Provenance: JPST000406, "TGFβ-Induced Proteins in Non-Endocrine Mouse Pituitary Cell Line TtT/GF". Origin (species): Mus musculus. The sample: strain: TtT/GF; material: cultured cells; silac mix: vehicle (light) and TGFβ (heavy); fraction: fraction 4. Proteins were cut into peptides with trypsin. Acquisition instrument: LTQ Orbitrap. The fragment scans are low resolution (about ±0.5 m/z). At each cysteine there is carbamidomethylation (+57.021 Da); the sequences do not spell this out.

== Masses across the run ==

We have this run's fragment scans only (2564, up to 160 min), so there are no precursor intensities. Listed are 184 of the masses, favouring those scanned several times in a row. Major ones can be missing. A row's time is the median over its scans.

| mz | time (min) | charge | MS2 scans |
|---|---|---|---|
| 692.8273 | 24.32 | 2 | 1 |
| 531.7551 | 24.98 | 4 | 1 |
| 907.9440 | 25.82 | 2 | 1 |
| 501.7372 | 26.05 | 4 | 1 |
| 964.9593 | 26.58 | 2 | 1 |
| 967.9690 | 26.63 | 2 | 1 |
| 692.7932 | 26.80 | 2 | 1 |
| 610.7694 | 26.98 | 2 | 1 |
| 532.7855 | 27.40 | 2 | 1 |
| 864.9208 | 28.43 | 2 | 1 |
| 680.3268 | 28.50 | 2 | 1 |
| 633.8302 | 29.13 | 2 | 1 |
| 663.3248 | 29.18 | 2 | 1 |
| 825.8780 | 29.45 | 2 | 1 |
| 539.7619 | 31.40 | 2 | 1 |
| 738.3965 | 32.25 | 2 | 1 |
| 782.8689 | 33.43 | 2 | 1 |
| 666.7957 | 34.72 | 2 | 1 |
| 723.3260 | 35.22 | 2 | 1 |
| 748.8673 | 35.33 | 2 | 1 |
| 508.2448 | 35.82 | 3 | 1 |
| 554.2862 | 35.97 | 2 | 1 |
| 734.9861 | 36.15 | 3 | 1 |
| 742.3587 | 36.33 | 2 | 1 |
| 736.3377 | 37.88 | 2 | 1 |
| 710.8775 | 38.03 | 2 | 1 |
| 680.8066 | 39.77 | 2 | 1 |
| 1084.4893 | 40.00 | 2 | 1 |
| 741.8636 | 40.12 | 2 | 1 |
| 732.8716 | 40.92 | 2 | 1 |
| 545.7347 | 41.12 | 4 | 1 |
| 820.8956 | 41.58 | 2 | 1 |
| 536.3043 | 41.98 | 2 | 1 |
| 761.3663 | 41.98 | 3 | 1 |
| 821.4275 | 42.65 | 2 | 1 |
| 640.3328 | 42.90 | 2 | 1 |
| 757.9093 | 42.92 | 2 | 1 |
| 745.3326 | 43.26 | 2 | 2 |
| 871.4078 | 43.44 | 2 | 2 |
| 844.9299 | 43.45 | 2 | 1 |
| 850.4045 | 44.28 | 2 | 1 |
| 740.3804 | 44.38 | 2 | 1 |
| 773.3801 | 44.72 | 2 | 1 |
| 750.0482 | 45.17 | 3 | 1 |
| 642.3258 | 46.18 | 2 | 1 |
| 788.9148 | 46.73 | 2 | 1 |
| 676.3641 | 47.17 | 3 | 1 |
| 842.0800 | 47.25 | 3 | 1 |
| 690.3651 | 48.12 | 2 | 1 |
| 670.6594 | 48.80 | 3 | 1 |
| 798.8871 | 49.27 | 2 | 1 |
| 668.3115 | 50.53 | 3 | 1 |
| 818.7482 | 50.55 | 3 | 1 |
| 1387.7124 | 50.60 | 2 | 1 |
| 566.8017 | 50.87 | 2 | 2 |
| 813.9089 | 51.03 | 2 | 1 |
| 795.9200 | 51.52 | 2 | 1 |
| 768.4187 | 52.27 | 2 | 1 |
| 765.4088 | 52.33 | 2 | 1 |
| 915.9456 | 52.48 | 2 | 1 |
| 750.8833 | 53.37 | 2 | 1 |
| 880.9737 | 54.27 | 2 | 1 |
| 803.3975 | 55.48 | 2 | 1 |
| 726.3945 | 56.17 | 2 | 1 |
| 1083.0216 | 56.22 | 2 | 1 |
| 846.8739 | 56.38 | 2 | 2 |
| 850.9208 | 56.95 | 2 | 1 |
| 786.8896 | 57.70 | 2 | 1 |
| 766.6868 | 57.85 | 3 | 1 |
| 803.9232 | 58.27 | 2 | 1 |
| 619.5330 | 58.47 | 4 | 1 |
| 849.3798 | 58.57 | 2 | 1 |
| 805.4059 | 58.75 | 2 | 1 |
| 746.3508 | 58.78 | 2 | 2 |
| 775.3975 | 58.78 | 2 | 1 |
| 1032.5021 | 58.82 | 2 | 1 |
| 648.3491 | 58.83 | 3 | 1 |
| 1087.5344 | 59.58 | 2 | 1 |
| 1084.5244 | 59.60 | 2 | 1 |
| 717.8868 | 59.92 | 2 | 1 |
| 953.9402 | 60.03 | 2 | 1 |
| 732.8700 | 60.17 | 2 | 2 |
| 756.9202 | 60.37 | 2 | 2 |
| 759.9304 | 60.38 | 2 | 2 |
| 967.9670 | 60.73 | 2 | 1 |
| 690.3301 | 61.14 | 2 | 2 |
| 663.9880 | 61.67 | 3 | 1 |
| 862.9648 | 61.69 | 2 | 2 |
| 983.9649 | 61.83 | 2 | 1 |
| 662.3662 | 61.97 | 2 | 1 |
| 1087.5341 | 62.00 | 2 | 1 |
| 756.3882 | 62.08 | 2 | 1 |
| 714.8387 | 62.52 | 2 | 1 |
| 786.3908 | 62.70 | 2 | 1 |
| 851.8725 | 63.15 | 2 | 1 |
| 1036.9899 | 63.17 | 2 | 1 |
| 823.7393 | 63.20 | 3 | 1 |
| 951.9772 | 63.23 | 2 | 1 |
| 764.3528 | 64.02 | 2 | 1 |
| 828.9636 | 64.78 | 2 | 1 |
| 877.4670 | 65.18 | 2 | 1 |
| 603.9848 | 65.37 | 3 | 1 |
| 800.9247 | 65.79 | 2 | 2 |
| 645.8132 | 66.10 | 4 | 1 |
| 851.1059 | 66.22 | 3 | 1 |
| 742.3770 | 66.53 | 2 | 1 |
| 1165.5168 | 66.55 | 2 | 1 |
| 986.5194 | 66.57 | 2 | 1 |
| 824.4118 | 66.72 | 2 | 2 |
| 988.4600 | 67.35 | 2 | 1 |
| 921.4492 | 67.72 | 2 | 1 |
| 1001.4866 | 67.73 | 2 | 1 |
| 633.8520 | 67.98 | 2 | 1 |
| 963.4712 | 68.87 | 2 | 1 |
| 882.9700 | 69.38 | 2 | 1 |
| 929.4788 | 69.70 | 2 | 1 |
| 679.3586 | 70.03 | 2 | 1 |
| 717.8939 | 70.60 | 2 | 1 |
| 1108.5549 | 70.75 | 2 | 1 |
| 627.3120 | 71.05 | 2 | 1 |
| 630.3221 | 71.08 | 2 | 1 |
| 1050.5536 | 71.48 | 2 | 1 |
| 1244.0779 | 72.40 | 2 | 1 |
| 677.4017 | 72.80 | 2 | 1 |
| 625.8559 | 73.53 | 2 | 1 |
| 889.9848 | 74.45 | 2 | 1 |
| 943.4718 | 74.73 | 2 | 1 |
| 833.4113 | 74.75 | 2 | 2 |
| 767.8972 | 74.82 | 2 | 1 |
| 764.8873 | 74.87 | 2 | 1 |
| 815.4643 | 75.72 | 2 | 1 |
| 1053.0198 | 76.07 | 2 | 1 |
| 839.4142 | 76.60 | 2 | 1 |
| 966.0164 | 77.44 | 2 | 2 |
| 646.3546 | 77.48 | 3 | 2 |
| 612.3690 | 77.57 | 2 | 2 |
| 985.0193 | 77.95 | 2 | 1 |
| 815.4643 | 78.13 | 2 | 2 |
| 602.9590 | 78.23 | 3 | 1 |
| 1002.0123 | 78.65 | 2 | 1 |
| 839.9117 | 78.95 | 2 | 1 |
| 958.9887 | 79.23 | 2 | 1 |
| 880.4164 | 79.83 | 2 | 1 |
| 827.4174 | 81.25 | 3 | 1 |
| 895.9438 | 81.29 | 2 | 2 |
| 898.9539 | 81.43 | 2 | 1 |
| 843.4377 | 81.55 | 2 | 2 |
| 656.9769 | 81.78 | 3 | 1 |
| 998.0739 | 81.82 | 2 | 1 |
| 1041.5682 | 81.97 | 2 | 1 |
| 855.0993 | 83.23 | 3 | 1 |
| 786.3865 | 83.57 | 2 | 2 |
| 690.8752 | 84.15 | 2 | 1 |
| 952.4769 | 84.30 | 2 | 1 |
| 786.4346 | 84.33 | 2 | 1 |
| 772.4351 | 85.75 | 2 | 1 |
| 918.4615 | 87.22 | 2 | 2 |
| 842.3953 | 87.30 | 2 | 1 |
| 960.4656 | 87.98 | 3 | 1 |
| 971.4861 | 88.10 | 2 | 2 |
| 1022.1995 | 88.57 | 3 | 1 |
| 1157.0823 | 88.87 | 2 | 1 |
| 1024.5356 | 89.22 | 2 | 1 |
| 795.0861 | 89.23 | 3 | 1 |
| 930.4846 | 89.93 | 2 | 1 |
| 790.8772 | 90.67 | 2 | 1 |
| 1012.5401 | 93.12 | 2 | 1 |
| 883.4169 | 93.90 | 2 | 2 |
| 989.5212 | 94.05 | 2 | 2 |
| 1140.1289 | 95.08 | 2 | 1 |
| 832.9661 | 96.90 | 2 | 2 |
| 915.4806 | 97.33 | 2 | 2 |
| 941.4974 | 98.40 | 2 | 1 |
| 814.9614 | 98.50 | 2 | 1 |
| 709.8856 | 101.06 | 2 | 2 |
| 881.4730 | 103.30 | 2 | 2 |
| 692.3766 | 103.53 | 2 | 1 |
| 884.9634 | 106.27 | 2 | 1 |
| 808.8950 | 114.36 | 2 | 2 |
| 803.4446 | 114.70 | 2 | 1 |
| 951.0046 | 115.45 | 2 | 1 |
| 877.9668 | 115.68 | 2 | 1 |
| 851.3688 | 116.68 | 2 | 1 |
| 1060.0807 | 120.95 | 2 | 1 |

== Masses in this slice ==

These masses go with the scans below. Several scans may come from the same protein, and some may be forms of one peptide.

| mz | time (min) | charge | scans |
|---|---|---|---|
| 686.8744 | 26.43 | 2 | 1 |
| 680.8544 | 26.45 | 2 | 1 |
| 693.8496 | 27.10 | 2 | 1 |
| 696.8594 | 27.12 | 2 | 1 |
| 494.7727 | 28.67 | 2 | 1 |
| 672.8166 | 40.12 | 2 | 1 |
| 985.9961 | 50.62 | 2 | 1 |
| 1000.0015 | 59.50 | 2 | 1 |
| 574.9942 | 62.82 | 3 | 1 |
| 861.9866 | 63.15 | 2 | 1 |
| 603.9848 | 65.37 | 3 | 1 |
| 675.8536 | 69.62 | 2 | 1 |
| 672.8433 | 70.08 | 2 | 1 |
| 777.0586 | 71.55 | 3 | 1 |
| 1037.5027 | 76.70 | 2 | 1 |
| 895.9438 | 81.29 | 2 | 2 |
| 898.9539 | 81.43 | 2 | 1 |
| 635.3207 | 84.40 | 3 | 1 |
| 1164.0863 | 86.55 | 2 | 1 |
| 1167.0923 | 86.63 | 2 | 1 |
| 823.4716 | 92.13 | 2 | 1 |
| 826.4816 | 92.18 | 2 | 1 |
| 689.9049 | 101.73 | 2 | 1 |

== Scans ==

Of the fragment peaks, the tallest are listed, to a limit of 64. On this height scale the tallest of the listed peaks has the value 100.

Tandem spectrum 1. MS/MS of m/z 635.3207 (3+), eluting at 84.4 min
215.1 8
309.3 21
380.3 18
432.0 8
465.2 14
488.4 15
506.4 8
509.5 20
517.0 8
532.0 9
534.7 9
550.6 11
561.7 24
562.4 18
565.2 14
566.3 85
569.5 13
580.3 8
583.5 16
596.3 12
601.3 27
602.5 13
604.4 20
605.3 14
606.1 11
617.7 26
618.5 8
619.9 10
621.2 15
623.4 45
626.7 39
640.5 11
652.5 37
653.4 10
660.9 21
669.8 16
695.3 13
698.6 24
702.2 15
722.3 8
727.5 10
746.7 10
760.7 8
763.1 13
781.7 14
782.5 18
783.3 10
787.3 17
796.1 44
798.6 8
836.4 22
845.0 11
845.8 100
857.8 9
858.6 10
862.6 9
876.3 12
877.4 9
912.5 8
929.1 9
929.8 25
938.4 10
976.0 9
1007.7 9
Matches:
  TLVSTVGSMVFSEGEAQR[Label:13C(6)] (prob. 99%)
Protein: Ribosome-binding protein 1 (Rrbp1, Q99PL5)
Ions assigned:
m/z 215.1: b2
m/z 309.3: y2
m/z 380.3: y3
m/z 488.4: b10(2+)
m/z 509.5: y4
m/z 566.3: y5
m/z 580.3: y10(2+)
m/z 583.5: b6-18
m/z 601.3: b6
m/z 602.5: b6 isotope
m/z 652.5: y12(2+)
m/z 695.3: y6
m/z 698.6: b14(2+)
m/z 702.2: y13(2+)
m/z 727.5: b8-18
m/z 763.1: b15(2+)
m/z 782.5: y7
m/z 796.1: y15(2+)
m/z 798.6: b16(2+)
m/z 845.8: y16(2+)
m/z 862.6: b17(2+)
m/z 912.5: y8-17

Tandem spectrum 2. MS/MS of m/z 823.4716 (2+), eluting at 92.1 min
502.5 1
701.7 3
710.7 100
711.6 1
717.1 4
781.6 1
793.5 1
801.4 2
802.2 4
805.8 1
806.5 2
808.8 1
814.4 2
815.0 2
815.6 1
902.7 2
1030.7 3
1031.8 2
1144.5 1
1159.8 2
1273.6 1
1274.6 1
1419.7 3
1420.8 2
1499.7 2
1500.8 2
Matches:
  LLPYEQSSLLELIK (prob. 99%)
Protein: WASH complex subunit 4 (Washc4, Q3UMB9)
Ions assigned:
m/z 502.5: y4
m/z 701.7: y12-18(2+)
m/z 710.7: y12(2+)
m/z 1030.7: y9
m/z 1159.8: y10
m/z 1419.7: y12
m/z 1420.8: y12 isotope

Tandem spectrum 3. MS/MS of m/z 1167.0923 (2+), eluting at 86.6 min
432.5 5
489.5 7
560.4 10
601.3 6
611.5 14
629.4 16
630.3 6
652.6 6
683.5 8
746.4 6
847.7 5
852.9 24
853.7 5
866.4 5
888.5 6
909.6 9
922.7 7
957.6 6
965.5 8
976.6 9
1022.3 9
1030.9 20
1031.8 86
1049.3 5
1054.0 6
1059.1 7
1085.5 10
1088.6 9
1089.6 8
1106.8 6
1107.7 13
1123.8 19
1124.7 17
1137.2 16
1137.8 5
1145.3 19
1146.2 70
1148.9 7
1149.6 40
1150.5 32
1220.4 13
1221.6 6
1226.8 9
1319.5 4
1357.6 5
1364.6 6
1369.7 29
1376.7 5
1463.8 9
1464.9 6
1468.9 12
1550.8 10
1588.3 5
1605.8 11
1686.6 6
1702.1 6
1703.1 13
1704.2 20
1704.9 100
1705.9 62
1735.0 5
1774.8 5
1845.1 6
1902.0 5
Matches:
  TGLPFLPGSSGVIMETGEAGPPGR[Label:13C(6)] (prob. 99%)
Protein: EMILIN-2 (Emilin2, Q8K482)
Ions assigned:
m/z 432.5: y4
m/z 489.5: y5
m/z 560.4: y6
m/z 601.3: a6
m/z 611.5: b6-18
m/z 629.4: b6
m/z 630.3: b6 isotope
m/z 746.4: y8
m/z 847.7: y9
m/z 852.9: y18(2+)
m/z 909.6: y19(2+)
m/z 957.6: b10
m/z 976.6: y10
m/z 1031.8: y21(2+)
m/z 1107.7: y11
m/z 1226.8: b13
m/z 1376.7: y14
m/z 1463.8: y15
m/z 1464.9: y15 isotope
m/z 1468.9: b15-18
m/z 1550.8: y16
m/z 1704.9: y18
m/z 1705.9: y18 isotope
m/z 1845.1: b19
m/z 1902.0: b20

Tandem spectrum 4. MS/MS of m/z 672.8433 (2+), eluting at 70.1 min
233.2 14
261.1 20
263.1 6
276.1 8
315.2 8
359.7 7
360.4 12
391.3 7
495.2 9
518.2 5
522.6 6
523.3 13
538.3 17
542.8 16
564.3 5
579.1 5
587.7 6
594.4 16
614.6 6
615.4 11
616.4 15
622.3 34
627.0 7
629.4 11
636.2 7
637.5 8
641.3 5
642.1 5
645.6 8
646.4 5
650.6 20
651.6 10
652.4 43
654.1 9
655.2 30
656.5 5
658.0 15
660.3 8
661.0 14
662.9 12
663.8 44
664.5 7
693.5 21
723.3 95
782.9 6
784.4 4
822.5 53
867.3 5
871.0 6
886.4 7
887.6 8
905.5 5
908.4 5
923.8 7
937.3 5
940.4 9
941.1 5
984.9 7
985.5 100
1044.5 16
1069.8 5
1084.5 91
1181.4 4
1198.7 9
Matches:
  FLVYVANFDEK (prob. 99%)
Protein: Rab GDP dissociation inhibitor beta (Gdi2, Q61598)
Ions assigned:
m/z 233.2: a2
m/z 261.1: b2
m/z 276.1: y2
m/z 360.4: b3
m/z 391.3: y3
m/z 495.2: a4
m/z 523.3: b4
m/z 538.3: y4
m/z 542.8: y9(2+)
m/z 594.4: a5
m/z 622.3: b5
m/z 652.4: y5
m/z 663.8: parent-18(2+)
m/z 693.5: b6
m/z 723.3: y6
m/z 822.5: y7
m/z 985.5: y8
m/z 1069.8: b9
m/z 1084.5: y9
m/z 1198.7: b10

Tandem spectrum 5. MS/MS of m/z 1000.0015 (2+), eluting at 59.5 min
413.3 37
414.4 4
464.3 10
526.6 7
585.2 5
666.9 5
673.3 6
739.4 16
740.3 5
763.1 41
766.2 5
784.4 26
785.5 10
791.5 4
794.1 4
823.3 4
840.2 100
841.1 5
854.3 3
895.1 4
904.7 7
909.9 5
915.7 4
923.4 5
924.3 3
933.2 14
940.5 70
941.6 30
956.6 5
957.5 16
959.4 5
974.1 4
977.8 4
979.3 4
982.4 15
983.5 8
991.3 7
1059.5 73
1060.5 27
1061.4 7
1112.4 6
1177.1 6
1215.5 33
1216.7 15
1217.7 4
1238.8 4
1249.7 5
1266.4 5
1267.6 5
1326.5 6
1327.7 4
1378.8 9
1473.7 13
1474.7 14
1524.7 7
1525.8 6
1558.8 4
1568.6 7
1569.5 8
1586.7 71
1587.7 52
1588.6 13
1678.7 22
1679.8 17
Matches:
  K[Label:13C(6)]GEPGPPDCDGPLFLPYK[Label:13C(6)] (prob. 99%)
Protein: Ribosome-binding protein 1 (Rrbp1, Q99PL5)
Ions assigned:
m/z 413.3: y3
m/z 414.4: y3 isotope
m/z 673.3: y5
m/z 763.1: y13(2+)
m/z 766.2: b8-18
m/z 784.4: b8
m/z 785.5: b8 isotope
m/z 791.5: y14(2+)
m/z 840.2: y15(2+)
m/z 904.7: y16(2+)
m/z 923.4: y8-17
m/z 924.3: y8-17 isotope
m/z 933.2: y17(2+)
m/z 940.5: y8
m/z 941.6: y8 isotope
m/z 1059.5: b10
m/z 1060.5: b10 isotope
m/z 1215.5: y10
m/z 1216.7: y10 isotope
m/z 1326.5: b13
m/z 1473.7: b14
m/z 1474.7: b14 isotope
m/z 1524.7: y13
m/z 1525.8: y13 isotope
m/z 1558.8: a15
m/z 1586.7: b15
m/z 1587.7: b15 isotope
m/z 1678.7: y15
m/z 1679.8: y15 isotope

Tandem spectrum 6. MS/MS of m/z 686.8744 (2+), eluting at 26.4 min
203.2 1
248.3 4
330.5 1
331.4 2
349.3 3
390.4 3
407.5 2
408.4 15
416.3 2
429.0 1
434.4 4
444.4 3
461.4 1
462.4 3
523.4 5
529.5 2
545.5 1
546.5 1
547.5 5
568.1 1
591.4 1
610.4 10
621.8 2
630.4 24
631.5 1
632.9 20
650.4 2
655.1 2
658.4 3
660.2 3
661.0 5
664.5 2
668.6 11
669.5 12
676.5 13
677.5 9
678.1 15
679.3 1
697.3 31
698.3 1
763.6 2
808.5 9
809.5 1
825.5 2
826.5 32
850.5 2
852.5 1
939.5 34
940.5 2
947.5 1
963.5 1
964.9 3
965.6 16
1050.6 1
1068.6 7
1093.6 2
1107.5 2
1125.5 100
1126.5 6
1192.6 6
Matches:
  LK[Label:13C(6)]GELESSDQVR[Label:13C(6)] (prob. 99%)
Protein: Ribosome-binding protein 1 (Rrbp1, Q99PL5)
Ions assigned:
m/z 248.3: b2
m/z 349.3: y6(2+)
m/z 390.4: y3-18
m/z 408.4: y3
m/z 434.4: b4
m/z 523.4: y4
m/z 547.5: b5
m/z 610.4: y5
m/z 630.4: y11(2+)
m/z 658.4: b6-18
m/z 676.5: b6
m/z 678.1: parent-18(2+)
m/z 697.3: y6
m/z 698.3: y6 isotope
m/z 763.6: b7
m/z 808.5: y7-18
m/z 826.5: y7
m/z 850.5: b8
m/z 939.5: y8
m/z 940.5: y8 isotope
m/z 965.6: b9
m/z 1068.6: y9
m/z 1093.6: b10
m/z 1107.5: y10-18
m/z 1125.5: y10
m/z 1126.5: y10 isotope
m/z 1192.6: b11

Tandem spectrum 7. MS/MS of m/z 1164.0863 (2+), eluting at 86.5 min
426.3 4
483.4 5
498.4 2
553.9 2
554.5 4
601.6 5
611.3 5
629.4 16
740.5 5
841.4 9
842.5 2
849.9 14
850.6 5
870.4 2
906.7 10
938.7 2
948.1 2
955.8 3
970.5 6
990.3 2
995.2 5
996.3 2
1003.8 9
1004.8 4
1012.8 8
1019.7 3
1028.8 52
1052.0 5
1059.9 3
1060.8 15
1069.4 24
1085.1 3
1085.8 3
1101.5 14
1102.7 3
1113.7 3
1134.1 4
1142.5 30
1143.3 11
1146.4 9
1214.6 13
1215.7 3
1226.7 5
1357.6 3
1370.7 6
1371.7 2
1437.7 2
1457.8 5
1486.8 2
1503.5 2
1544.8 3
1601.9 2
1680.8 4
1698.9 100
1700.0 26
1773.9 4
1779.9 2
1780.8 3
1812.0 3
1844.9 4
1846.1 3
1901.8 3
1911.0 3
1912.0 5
Compared with scan 3, the neutral mass is about 6.01 Da lighter. Recurring here: that scan's b6, b13 and b19. Moved by the same mass: scan 3's y4 to 426.3, y5 to 483.4, y8 to 740.5, y9 to 841.4, y10 to 970.5.
Matches:
  TGLPFLPGSSGVIMETGEAGPPGR (prob. 99%)
Protein: EMILIN-2 (Emilin2, Q8K482)
Ions assigned:
m/z 426.3: y4
m/z 483.4: y5
m/z 498.4: b5-18
m/z 611.3: b6-18
m/z 629.4: b6
m/z 740.5: y8
m/z 841.4: y9
m/z 849.9: y18(2+)
m/z 906.7: y19(2+)
m/z 970.5: y10
m/z 1019.7: y21-18(2+)
m/z 1028.8: y21(2+)
m/z 1085.1: y22(2+)
m/z 1101.5: y11
m/z 1113.7: b12
m/z 1214.6: y12
m/z 1215.7: y12 isotope
m/z 1226.7: b13
m/z 1357.6: b14
m/z 1370.7: y14
m/z 1371.7: y14 isotope
m/z 1457.8: y15
m/z 1486.8: b15
m/z 1544.8: y16
m/z 1601.9: y17
m/z 1680.8: y18-18
m/z 1698.9: y18
m/z 1700.0: y18 isotope
m/z 1773.9: b18
m/z 1812.0: y19
m/z 1844.9: b19
m/z 1846.1: b19 isotope

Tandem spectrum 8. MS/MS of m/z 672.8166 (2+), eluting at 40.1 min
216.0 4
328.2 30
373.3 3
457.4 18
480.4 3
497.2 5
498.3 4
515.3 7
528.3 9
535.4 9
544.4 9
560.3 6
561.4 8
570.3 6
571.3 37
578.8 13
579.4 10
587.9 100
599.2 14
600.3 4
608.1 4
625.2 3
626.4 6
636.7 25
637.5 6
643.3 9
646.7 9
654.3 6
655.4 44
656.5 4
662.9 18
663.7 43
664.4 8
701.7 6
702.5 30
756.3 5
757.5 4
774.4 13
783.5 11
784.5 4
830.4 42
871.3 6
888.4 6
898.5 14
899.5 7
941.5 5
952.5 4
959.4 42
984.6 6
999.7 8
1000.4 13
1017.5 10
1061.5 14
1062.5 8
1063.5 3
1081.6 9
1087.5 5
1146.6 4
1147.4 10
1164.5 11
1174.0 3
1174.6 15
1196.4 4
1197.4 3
Matches:
  GISQEQMNEFR[Label:13C(6)] (prob. 99%)
Protein: Alpha-actinin-1 (Actn1, Q7TPR4)
Ions assigned:
m/z 328.2: y2
m/z 457.4: y3
m/z 480.4: y7(2+)
m/z 497.2: b5-18
m/z 515.3: b5
m/z 535.4: y8-18(2+)
m/z 544.4: y8(2+)
m/z 571.3: y4
m/z 578.8: y9-18(2+)
m/z 587.9: y9(2+)
m/z 625.2: b6-18
m/z 626.4: b6-17
m/z 643.3: b6
m/z 663.7: parent-18(2+)
m/z 702.5: y5
m/z 756.3: b7-18
m/z 774.4: b7
m/z 830.4: y6
m/z 871.3: b8-17
m/z 888.4: b8
m/z 941.5: y7-18
m/z 959.4: y7
m/z 1000.4: b9-17
m/z 1017.5: b9
m/z 1087.5: y8
m/z 1146.6: b10-18
m/z 1147.4: b10-17
m/z 1164.5: b10
m/z 1174.6: y9

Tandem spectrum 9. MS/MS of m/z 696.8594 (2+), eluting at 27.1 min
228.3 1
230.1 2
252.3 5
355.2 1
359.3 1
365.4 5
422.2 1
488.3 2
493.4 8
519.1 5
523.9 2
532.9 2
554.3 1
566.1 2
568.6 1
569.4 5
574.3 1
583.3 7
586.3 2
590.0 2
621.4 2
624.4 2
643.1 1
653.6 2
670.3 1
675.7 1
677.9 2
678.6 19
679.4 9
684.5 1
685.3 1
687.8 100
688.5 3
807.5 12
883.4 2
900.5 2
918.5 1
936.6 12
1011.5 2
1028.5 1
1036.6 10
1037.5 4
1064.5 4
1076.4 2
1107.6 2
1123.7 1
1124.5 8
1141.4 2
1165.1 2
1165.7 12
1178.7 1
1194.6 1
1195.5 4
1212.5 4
Matches:
  QVTQEEGQQLAR[Label:13C(6)] (prob. 99%)
Protein: Ras-related protein R-Ras2 (Rras2, P62071)
Ions assigned:
m/z 252.3: y2
m/z 365.4: y3
m/z 493.4: y4
m/z 523.9: y9-18(2+)
m/z 532.9: y9(2+)
m/z 569.4: b5-17
m/z 583.3: y10(2+)
m/z 621.4: y5
m/z 678.6: y6
m/z 679.4: y6 isotope
m/z 687.8: parent-18(2+)
m/z 807.5: y7
m/z 936.6: y8
m/z 1011.5: b9-17
m/z 1064.5: y9
m/z 1124.5: b10-17
m/z 1141.4: b10
m/z 1165.7: y10
m/z 1195.5: b11-17
m/z 1212.5: b11

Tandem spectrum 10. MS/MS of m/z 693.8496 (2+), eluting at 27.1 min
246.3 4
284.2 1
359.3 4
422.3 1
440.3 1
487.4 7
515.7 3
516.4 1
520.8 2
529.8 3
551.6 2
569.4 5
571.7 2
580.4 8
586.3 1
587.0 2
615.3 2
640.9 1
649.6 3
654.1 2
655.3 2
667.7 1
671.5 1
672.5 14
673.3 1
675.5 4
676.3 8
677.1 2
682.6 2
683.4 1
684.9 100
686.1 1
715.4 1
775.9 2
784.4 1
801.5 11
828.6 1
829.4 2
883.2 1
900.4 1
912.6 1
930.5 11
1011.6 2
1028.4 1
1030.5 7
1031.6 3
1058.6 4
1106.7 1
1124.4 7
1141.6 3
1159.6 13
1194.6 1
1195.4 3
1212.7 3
Relative to scan 9, the neutral mass is about 6.02 Da lighter. Shared peaks include scan 9's b11. Shifted by that mass: that scan's y2 to 246.3, y3 to 359.3, y4 to 487.4, y6 to 672.5, y7 to 801.5.
Matches:
  QVTQEEGQQLAR (prob. 99%)
Protein: Ras-related protein R-Ras2 (Rras2, P62071)
Ions assigned:
m/z 246.3: y2
m/z 359.3: y3
m/z 487.4: y4
m/z 529.8: y9(2+)
m/z 569.4: b5-17
m/z 580.4: y10(2+)
m/z 655.3: y6-17
m/z 672.5: y6
m/z 684.9: parent-18(2+)
m/z 715.4: b6
m/z 801.5: y7
m/z 930.5: y8
m/z 1011.6: b9-17
m/z 1058.6: y9
m/z 1159.6: y10
m/z 1212.7: b11

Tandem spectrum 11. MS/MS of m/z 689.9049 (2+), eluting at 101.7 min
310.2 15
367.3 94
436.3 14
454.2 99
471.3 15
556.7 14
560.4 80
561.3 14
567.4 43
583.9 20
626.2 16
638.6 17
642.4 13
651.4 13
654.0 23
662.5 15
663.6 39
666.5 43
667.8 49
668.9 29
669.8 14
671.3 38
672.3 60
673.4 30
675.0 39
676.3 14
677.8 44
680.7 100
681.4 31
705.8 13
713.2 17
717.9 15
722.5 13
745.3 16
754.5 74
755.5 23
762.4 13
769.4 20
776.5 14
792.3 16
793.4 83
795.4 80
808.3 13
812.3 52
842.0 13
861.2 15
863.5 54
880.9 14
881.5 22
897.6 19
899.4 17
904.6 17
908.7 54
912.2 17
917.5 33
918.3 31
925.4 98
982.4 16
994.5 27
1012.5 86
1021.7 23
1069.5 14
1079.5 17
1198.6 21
Matches:
  LMLLLEVISGER[Label:13C(6)] (prob. 99%)
Protein: Alpha-actinin-1 (Actn1, Q7TPR4) (or a close relative)
Ions assigned:
m/z 310.2: y2
m/z 367.3: y3
m/z 436.3: y4-18
m/z 454.2: y4
m/z 471.3: b4
m/z 567.4: y5
m/z 666.5: y6
m/z 680.7: parent-18(2+)
m/z 713.2: b6
m/z 795.4: y7
m/z 908.7: y8
m/z 925.4: b8
m/z 994.5: b9-18
m/z 1012.5: b9
m/z 1021.7: y9
m/z 1069.5: b10
m/z 1198.6: b11

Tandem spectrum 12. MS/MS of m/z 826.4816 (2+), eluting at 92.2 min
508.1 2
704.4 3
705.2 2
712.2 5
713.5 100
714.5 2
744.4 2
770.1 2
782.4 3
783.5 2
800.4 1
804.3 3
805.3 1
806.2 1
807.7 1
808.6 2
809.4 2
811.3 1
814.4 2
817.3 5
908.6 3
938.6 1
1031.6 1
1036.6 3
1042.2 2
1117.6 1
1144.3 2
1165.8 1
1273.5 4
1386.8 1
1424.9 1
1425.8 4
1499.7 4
Relative to scan 2, the neutral mass is about 6.02 Da heavier. Moved by the same mass, divided by the ion's charge: that scan's y4 to 508.1, y9 to 1036.6, y12 to 1425.8, y12(2+) to 713.5.
Matches:
  LLPYEQSSLLELIK[Label:13C(6)] (prob. 99%)
Protein: WASH complex subunit 4 (Washc4, Q3UMB9)
Ions assigned:
m/z 508.1: y4
m/z 704.4: y12-18(2+)
m/z 713.5: y12(2+)
m/z 908.6: y8
m/z 1031.6: b9
m/z 1036.6: y9
m/z 1273.5: b11
m/z 1425.8: y12
m/z 1499.7: b13

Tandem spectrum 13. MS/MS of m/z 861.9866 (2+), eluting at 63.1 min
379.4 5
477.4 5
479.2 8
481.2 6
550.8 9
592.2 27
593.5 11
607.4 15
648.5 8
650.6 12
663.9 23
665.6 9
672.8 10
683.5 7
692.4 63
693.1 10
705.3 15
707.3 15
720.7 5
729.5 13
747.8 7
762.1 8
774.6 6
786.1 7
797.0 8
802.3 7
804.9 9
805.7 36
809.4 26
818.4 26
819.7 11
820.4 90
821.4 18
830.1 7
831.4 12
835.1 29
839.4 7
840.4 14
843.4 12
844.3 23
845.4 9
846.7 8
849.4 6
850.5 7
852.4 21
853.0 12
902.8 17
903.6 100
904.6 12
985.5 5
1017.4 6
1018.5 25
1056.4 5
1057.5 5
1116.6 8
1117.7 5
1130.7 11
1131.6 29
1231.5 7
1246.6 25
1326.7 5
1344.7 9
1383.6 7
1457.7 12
Matches:
  IPEHDLDPNVTIILK[Label:13C(6)] (prob. 99%)
Protein: Ribosome-binding protein 1 (Rrbp1, Q99PL5)
Ions assigned:
m/z 379.4: y3
m/z 477.4: b4
m/z 592.2: b5
m/z 672.8: b12(2+)
m/z 683.5: y12-18(2+)
m/z 692.4: y6 or y12(2+)
m/z 705.3: b6
m/z 729.5: b13(2+)
m/z 802.3: b7-18
m/z 805.7: y14(2+)
m/z 820.4: b7
m/z 821.4: b7 isotope
m/z 853.0: parent-18(2+)
m/z 903.6: y8
m/z 904.6: y8 isotope
m/z 1018.5: y9
m/z 1131.6: y10
m/z 1231.5: b11
m/z 1246.6: y11
m/z 1326.7: b12-18
m/z 1344.7: b12
m/z 1383.6: y12
m/z 1457.7: b13

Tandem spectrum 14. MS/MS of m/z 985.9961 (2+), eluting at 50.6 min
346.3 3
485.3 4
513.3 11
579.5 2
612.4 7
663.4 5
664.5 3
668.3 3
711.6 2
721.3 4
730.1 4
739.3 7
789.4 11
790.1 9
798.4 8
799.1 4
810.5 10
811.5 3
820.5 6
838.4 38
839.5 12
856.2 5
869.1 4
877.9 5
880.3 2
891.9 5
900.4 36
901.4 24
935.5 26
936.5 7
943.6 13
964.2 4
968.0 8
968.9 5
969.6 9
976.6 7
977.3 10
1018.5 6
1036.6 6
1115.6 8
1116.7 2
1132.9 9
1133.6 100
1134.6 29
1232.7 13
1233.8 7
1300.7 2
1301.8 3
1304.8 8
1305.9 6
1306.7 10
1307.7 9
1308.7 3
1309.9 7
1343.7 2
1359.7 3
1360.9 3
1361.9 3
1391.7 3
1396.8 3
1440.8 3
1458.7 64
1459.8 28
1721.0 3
Matches:
  LFDHPEVPTPPESASVSR[Label:13C(6)] (prob. 99%)
Protein: Fatty acid synthase (Fasn, P19096)
Ions assigned:
m/z 485.3: a4
m/z 513.3: b4
m/z 612.4: y6
m/z 721.3: b6-18
m/z 730.1: y14(2+)
m/z 739.3: b6
m/z 789.4: y15-18(2+)
m/z 798.4: y15(2+)
m/z 810.5: a7
m/z 838.4: y8 or b7
m/z 935.5: b8 or y9
m/z 977.3: parent-18(2+)
m/z 1115.6: b10-18 or y11-18
m/z 1133.6: y11
m/z 1134.6: y11 isotope
m/z 1232.7: y12
m/z 1233.8: y12 isotope
m/z 1343.7: y13-18
m/z 1359.7: b12
m/z 1440.8: y14-18
m/z 1458.7: y14
m/z 1459.8: y14 isotope

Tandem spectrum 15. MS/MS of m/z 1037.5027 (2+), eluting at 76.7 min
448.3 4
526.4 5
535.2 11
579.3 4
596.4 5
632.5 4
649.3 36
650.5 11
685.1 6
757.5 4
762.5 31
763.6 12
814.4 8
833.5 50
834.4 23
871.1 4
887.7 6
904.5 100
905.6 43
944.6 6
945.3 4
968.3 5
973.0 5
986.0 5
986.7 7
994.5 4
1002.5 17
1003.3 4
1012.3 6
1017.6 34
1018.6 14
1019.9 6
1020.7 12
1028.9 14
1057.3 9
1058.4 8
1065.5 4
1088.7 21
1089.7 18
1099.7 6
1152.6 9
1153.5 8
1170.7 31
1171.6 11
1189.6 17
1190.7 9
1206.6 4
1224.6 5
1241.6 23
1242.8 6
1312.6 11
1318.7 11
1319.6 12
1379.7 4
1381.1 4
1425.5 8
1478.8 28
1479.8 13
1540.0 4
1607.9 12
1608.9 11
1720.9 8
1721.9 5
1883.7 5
Matches:
  APGQLECETAIAALNSCLR (prob. 99%)
Protein: Talin-1 (Tln1, P26039)
Ions assigned:
m/z 448.3: y3
m/z 535.2: y4
m/z 579.3: b6-17
m/z 596.4: b6
m/z 632.5: y5-17
m/z 649.3: y5
m/z 650.5: y5 isotope
m/z 762.5: y6
m/z 763.6: y6 isotope
m/z 833.5: y7
m/z 834.4: y7 isotope
m/z 904.5: y8
m/z 905.6: y8 isotope
m/z 944.6: y17-18(2+)
m/z 968.3: b9-18
m/z 986.7: b9
m/z 1017.6: y9
m/z 1018.6: y9 isotope
m/z 1028.9: parent-18(2+)
m/z 1057.3: b10
m/z 1088.7: y10
m/z 1089.7: y10 isotope
m/z 1152.6: b11-18
m/z 1170.7: b11
m/z 1171.6: b11 isotope
m/z 1189.6: y11
m/z 1190.7: y11 isotope
m/z 1224.6: b12-17
m/z 1241.6: b12
m/z 1242.8: b12 isotope
m/z 1312.6: b13
m/z 1318.7: y12
m/z 1478.8: y13
m/z 1479.8: y13 isotope
m/z 1540.0: b15
m/z 1607.9: y14
m/z 1720.9: y15
m/z 1721.9: y15 isotope

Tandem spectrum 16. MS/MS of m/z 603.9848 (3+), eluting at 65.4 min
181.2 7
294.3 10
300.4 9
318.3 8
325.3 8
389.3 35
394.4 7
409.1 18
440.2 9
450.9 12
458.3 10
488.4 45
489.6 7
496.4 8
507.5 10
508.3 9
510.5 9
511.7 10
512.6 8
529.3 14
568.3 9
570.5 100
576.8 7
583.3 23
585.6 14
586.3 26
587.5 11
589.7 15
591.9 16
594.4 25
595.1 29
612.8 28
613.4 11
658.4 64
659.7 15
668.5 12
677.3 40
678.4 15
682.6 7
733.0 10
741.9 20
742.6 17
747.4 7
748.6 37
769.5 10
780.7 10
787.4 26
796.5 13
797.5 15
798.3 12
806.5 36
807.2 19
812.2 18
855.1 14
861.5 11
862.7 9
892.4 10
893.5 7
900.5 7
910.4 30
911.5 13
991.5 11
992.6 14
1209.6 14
Matches:
  TPEEEPLNLEGLVAHR[Label:13C(6)] (prob. 99%)
Protein: Tensin-1 (Tns1, E9Q0S6)
Ions assigned:
m/z 181.2: y1
m/z 318.3: y2
m/z 389.3: y3
m/z 394.4: y7(2+)
m/z 409.1: y11(3+)
m/z 450.9: y8(2+)
m/z 488.4: y4
m/z 570.5: y15(3+)
m/z 576.8: b10(2+)
m/z 586.3: b5
m/z 587.5: b5 isotope
m/z 612.8: y11(2+)
m/z 658.4: y6
m/z 668.5: y12-18(2+)
m/z 677.3: y12(2+)
m/z 733.0: y13-18(2+)
m/z 741.9: y13(2+)
m/z 769.5: y7-18
m/z 787.4: y7
m/z 796.5: b7
m/z 797.5: y14-18(2+)
m/z 806.5: y14(2+)
m/z 855.1: y15(2+)
m/z 892.4: b8-18
m/z 893.5: b8-18 isotope
m/z 900.5: y8
m/z 910.4: b8
m/z 911.5: b8 isotope
m/z 1209.6: b11

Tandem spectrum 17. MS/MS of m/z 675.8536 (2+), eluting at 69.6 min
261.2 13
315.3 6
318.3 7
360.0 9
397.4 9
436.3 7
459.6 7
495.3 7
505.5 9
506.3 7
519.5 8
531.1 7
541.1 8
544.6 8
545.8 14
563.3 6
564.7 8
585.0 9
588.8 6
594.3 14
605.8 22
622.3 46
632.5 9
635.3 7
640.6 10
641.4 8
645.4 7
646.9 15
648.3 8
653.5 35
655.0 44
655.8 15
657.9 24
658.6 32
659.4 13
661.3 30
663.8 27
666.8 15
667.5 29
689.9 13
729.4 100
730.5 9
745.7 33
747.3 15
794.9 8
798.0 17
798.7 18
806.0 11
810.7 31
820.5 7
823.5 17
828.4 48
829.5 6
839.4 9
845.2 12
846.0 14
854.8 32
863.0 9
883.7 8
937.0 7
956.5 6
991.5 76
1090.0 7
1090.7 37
Compared with scan 4, this peptide measures about 6.02 Da heavier. Shared peaks include scan 4's b2, b3 and b5. Moved by the same mass: that scan's y3 to 397.4, y5 to 658.6, y6 to 729.4, y7 to 828.4, y8 to 991.5.
Matches:
  FLVYVANFDEK[Label:13C(6)] (prob. 99%)
Protein: Rab GDP dissociation inhibitor beta (Gdi2, Q61598)
Ions assigned:
m/z 261.2: b2
m/z 360.0: b3
m/z 397.4: y3
m/z 495.3: a4
m/z 505.5: b4-18
m/z 545.8: y9(2+)
m/z 622.3: b5
m/z 658.6: y5
m/z 666.8: parent-18(2+)
m/z 729.4: y6
m/z 730.5: y6 isotope
m/z 828.4: y7
m/z 829.5: y7 isotope
m/z 991.5: y8
m/z 1090.7: y9

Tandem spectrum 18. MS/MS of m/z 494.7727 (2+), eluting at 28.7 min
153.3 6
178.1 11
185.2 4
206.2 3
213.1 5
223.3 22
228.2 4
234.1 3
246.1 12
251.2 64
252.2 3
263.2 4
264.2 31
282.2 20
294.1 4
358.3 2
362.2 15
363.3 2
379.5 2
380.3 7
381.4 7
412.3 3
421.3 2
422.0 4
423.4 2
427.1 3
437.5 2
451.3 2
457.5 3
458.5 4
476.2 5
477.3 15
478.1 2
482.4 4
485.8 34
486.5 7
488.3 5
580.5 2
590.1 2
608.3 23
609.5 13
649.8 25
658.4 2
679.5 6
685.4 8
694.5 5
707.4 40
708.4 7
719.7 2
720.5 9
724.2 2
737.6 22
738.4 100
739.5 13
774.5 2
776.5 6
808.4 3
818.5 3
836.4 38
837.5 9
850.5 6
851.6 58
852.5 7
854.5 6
Matches:
  HLEDIVEK[Label:13C(6)] (prob. 99%)
Protein: Ribosome-binding protein 1 (Rrbp1, Q99PL5)
Ions assigned:
m/z 153.3: y1
m/z 223.3: a2
m/z 251.2: b2
m/z 264.2: y2-18
m/z 282.2: y2
m/z 362.2: b3-18
m/z 380.3: b3
m/z 381.4: y3
m/z 477.3: y4-17 or b4-18
m/z 485.8: parent-18(2+)
m/z 608.3: b5
m/z 707.4: b6
m/z 708.4: b6 isotope
m/z 738.4: y6
m/z 739.5: y6 isotope
m/z 818.5: b7-18
m/z 836.4: b7
m/z 837.5: b7 isotope
m/z 851.6: y7
m/z 852.5: y7 isotope

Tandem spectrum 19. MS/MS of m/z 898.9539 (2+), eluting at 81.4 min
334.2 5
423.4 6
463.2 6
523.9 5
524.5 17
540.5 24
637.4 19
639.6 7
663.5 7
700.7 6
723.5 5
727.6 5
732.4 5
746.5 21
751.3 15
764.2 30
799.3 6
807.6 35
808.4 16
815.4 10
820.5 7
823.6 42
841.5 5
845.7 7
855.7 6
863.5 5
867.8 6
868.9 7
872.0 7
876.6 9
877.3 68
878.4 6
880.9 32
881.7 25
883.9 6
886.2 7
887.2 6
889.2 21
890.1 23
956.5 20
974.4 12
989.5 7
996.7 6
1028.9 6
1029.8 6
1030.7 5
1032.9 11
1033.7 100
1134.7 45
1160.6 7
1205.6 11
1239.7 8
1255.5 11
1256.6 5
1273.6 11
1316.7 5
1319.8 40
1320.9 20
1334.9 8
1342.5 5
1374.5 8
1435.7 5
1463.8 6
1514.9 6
Matches:
  FWEEATPIWITNQR[Label:13C(6)] (prob. 99%)
Protein: Ectonucleotide pyrophosphatase/phosphodiesterase family member 5 (Enpp5, Q9EQG7)
Ions assigned:
m/z 334.2: b2
m/z 423.4: y3
m/z 463.2: b3
m/z 524.5: y4
m/z 637.4: y5
m/z 663.5: b5
m/z 732.4: y12(2+)
m/z 746.5: b6-18
m/z 764.2: b6
m/z 823.6: y6
m/z 890.1: parent-18(2+)
m/z 956.5: b8-18
m/z 974.4: b8
m/z 1033.7: y8
m/z 1134.7: y9
m/z 1160.6: b9
m/z 1205.6: y10
m/z 1255.5: b10-18
m/z 1256.6: b10-18 isotope
m/z 1273.6: b10
m/z 1316.7: y11-18
m/z 1334.9: y11
m/z 1374.5: b11
m/z 1463.8: y12

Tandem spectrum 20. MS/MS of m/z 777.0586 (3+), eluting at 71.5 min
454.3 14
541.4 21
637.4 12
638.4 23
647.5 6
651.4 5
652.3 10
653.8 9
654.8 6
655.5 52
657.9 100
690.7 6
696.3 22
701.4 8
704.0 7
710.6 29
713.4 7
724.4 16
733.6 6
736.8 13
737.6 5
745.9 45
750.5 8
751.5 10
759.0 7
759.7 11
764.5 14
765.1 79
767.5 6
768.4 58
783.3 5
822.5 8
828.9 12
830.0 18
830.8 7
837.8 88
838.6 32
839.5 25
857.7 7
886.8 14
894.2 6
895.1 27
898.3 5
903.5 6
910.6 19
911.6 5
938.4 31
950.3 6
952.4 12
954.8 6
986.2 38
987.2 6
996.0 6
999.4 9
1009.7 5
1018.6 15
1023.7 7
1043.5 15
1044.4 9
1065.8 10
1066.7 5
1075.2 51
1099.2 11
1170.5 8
Matches:
  DK[Label:13C(6)]APGQLECETAIAALNSCLR[Label:13C(6)] (prob. 90%)
Protein: Talin-1 (Tln1, P26039)
Ions assigned:
m/z 454.3: y3
m/z 541.4: y4
m/z 637.4: y5-18
m/z 638.4: y5-17
m/z 655.5: y5
m/z 701.4: b13-18(2+)
m/z 710.6: b13(2+)
m/z 745.9: b14(2+)
m/z 750.5: y6-18
m/z 751.5: y6-17
m/z 768.4: y6
m/z 822.5: y7-17
m/z 837.8: b16(2+)
m/z 839.5: y7
m/z 895.1: b17(2+)
m/z 910.6: y8
m/z 911.6: y8 isotope
m/z 938.4: b18(2+)
m/z 1009.7: b19-18(2+)
m/z 1018.6: b19(2+)
m/z 1023.7: y9
m/z 1075.2: b20(2+)

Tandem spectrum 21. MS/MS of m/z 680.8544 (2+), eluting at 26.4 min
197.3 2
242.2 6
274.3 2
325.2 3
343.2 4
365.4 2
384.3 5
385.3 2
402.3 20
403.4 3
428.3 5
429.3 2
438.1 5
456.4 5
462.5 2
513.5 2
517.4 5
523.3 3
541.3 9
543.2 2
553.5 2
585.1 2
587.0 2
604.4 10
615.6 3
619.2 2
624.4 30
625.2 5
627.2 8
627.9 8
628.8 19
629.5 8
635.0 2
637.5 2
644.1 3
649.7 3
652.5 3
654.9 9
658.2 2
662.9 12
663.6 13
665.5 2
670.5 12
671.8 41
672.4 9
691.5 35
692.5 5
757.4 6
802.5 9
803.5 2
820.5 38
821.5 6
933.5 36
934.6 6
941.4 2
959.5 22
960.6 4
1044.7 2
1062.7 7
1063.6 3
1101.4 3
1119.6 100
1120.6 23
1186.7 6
Matches:
  LKGELESSDQVR (prob. 99%)
Protein: Ribosome-binding protein 1 (Rrbp1, Q99PL5)
Ions assigned:
m/z 242.2: b2
m/z 274.3: y2
m/z 384.3: y3-18
m/z 402.3: y3
m/z 403.4: y3 isotope
m/z 428.3: b4
m/z 429.3: b4 isotope
m/z 517.4: y4
m/z 541.3: b5
m/z 604.4: y5
m/z 624.4: y11(2+)
m/z 652.5: b6-18
m/z 670.5: b6
m/z 671.8: parent-18(2+)
m/z 691.5: y6
m/z 692.5: y6 isotope
m/z 757.4: b7
m/z 802.5: y7-18
m/z 820.5: y7
m/z 821.5: y7 isotope
m/z 933.5: y8
m/z 934.6: y8 isotope
m/z 959.5: b9
m/z 960.6: b9 isotope
m/z 1044.7: y9-18
m/z 1062.7: y9
m/z 1063.6: y9 isotope
m/z 1119.6: y10
m/z 1120.6: y10 isotope
m/z 1186.7: b11

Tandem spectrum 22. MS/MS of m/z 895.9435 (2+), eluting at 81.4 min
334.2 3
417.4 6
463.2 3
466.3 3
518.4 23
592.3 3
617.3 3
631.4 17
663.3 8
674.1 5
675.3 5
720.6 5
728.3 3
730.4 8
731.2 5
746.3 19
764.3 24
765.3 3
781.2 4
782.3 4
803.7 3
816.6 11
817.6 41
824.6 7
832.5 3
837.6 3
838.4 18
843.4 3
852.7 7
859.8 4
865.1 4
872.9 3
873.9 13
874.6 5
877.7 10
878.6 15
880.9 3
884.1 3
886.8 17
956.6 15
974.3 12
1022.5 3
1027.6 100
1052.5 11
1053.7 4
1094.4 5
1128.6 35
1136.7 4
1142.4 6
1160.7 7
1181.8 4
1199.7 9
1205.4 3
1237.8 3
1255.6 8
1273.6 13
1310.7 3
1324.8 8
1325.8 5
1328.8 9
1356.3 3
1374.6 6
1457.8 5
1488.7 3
Against scan 19, this peptide measures about 6.02 Da lighter. Shared peaks include that scan's b2, b3, b5, b6, b8, b9, b10 and b11. Shifted by that mass: that scan's y3 to 417.4, y4 to 518.4, y5 to 631.4, y6 to 817.6, y8 to 1027.6.
Matches:
  FWEEATPIWITNQR (prob. 99%)
Protein: Ectonucleotide pyrophosphatase/phosphodiesterase family member 5 (Enpp5, Q9EQG7)
Ions assigned:
m/z 334.2: b2
m/z 417.4: y3
m/z 463.2: b3
m/z 518.4: y4
m/z 592.3: b4
m/z 631.4: y5
m/z 663.3: b5
m/z 746.3: b6-18
m/z 764.3: b6
m/z 765.3: b6 isotope
m/z 817.6: y6
m/z 843.4: b7-18
m/z 886.8: parent-18(2+)
m/z 956.6: b8-18
m/z 974.3: b8
m/z 1027.6: y8
m/z 1128.6: y9
m/z 1160.7: b9
m/z 1181.8: y10-18
m/z 1199.7: y10
m/z 1255.6: b10-18
m/z 1273.6: b10
m/z 1310.7: y11-18
m/z 1328.8: y11
m/z 1374.6: b11
m/z 1457.8: y12
m/z 1488.7: b12

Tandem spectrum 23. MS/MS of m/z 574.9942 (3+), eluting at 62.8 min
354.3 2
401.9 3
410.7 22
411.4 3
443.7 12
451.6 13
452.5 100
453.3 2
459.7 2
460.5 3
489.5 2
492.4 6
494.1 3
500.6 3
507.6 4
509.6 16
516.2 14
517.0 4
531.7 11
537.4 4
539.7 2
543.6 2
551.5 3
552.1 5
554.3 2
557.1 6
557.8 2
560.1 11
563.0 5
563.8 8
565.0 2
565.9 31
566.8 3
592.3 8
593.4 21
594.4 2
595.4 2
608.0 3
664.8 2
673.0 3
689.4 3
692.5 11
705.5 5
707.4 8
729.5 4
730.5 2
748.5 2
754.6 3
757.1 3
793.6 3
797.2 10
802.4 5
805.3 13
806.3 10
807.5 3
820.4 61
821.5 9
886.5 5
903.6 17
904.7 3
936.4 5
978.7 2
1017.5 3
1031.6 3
Same neutral mass as scan 13, at another charge and at about the same time. The peaks in common include that scan's b5, b6, b7, b13(2+), y8 and y14(2+).
Matches:
  IPEHDLDPNVTIILK[Label:13C(6)] (prob. 99%)
Protein: Ribosome-binding protein 1 (Rrbp1, Q99PL5)
Ions assigned:
m/z 410.7: b7(2+)
m/z 452.5: y8(2+)
m/z 492.4: y4
m/z 509.6: y9(2+)
m/z 516.2: b9(2+)
m/z 565.9: b10(2+)
m/z 592.3: b5
m/z 593.4: y5
m/z 594.4: y5 isotope
m/z 692.5: y6
m/z 705.5: b6
m/z 729.5: b13(2+)
m/z 757.1: y13(2+)
m/z 802.4: b7-18
m/z 805.3: y14(2+)
m/z 820.4: b7
m/z 821.5: b7 isotope
m/z 903.6: y8
m/z 904.7: y8 isotope
m/z 1031.6: b9

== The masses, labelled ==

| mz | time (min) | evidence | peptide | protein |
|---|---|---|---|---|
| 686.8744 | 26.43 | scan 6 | LK[Label:13C(6)]GELESSDQVR[Label:13C(6)] | Rrbp1 |
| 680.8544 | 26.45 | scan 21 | LKGELESSDQVR | Rrbp1 |
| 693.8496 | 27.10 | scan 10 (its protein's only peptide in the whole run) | QVTQEEGQQLAR | Rras2 (rests on one peptide) |
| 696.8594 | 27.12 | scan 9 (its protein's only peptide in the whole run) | QVTQEEGQQLAR[Label:13C(6)] | Rras2 (rests on one peptide) |
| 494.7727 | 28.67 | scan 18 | HLEDIVEK[Label:13C(6)] | Rrbp1 |
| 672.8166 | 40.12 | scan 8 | GISQEQMNEFR[Label:13C(6)] | Actn1 |
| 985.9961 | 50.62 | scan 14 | LFDHPEVPTPPESASVSR[Label:13C(6)] | Fasn |
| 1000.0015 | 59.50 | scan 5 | K[Label:13C(6)]GEPGPPDCDGPLFLPYK[Label:13C(6)] | Rrbp1 |
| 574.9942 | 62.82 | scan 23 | IPEHDLDPNVTIILK[Label:13C(6)] | Rrbp1 |
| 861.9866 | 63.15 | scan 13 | IPEHDLDPNVTIILK[Label:13C(6)] | Rrbp1 |
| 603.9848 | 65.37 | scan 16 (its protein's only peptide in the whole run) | TPEEEPLNLEGLVAHR[Label:13C(6)] | Tns1 (rests on one peptide) |
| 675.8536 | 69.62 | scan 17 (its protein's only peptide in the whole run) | FLVYVANFDEK[Label:13C(6)] | Gdi2 (rests on one peptide) |
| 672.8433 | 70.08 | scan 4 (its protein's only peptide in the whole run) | FLVYVANFDEK | Gdi2 (rests on one peptide) |
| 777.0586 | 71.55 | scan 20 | DK[Label:13C(6)]APGQLECETAIAALNSCLR[Label:13C(6)] | Tln1 |
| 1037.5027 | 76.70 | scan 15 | APGQLECETAIAALNSCLR | Tln1 |
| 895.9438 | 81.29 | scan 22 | FWEEATPIWITNQR | Enpp5 |
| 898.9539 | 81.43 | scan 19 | FWEEATPIWITNQR[Label:13C(6)] | Enpp5 |
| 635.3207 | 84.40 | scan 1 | TLVSTVGSMVFSEGEAQR[Label:13C(6)] | Rrbp1 |
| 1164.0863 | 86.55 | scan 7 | TGLPFLPGSSGVIMETGEAGPPGR | Emilin2 |
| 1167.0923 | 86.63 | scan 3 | TGLPFLPGSSGVIMETGEAGPPGR[Label:13C(6)] | Emilin2 |
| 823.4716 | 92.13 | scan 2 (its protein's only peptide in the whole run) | LLPYEQSSLLELIK | Washc4 (rests on one peptide) |
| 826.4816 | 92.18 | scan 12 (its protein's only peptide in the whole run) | LLPYEQSSLLELIK[Label:13C(6)] | Washc4 (rests on one peptide) |
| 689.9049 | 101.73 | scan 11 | LMLLLEVISGER[Label:13C(6)] | Actn1 (or a close relative) |

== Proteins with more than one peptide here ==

- Scans 1, 5, 6, 13, 18, 21 and 23: 5 peptides of Ribosome-binding protein 1 (Rrbp1, Q99PL5). These scans cover residues 83-97, 837-872 and 1375-1394 of its 1605 residues.
- Scans 8 and 11: 2 peptides of Alpha-actinin-1 (Actn1, Q7TPR4). These scans cover residues 65-76 and 742-752 of its 892 residues. 1 of the peptides could also come from a close relative.
- Scans 15 and 20: 2 peptides of Talin-1 (Tln1, P26039). These scans cover residues 1653-1673 of its 2541 residues.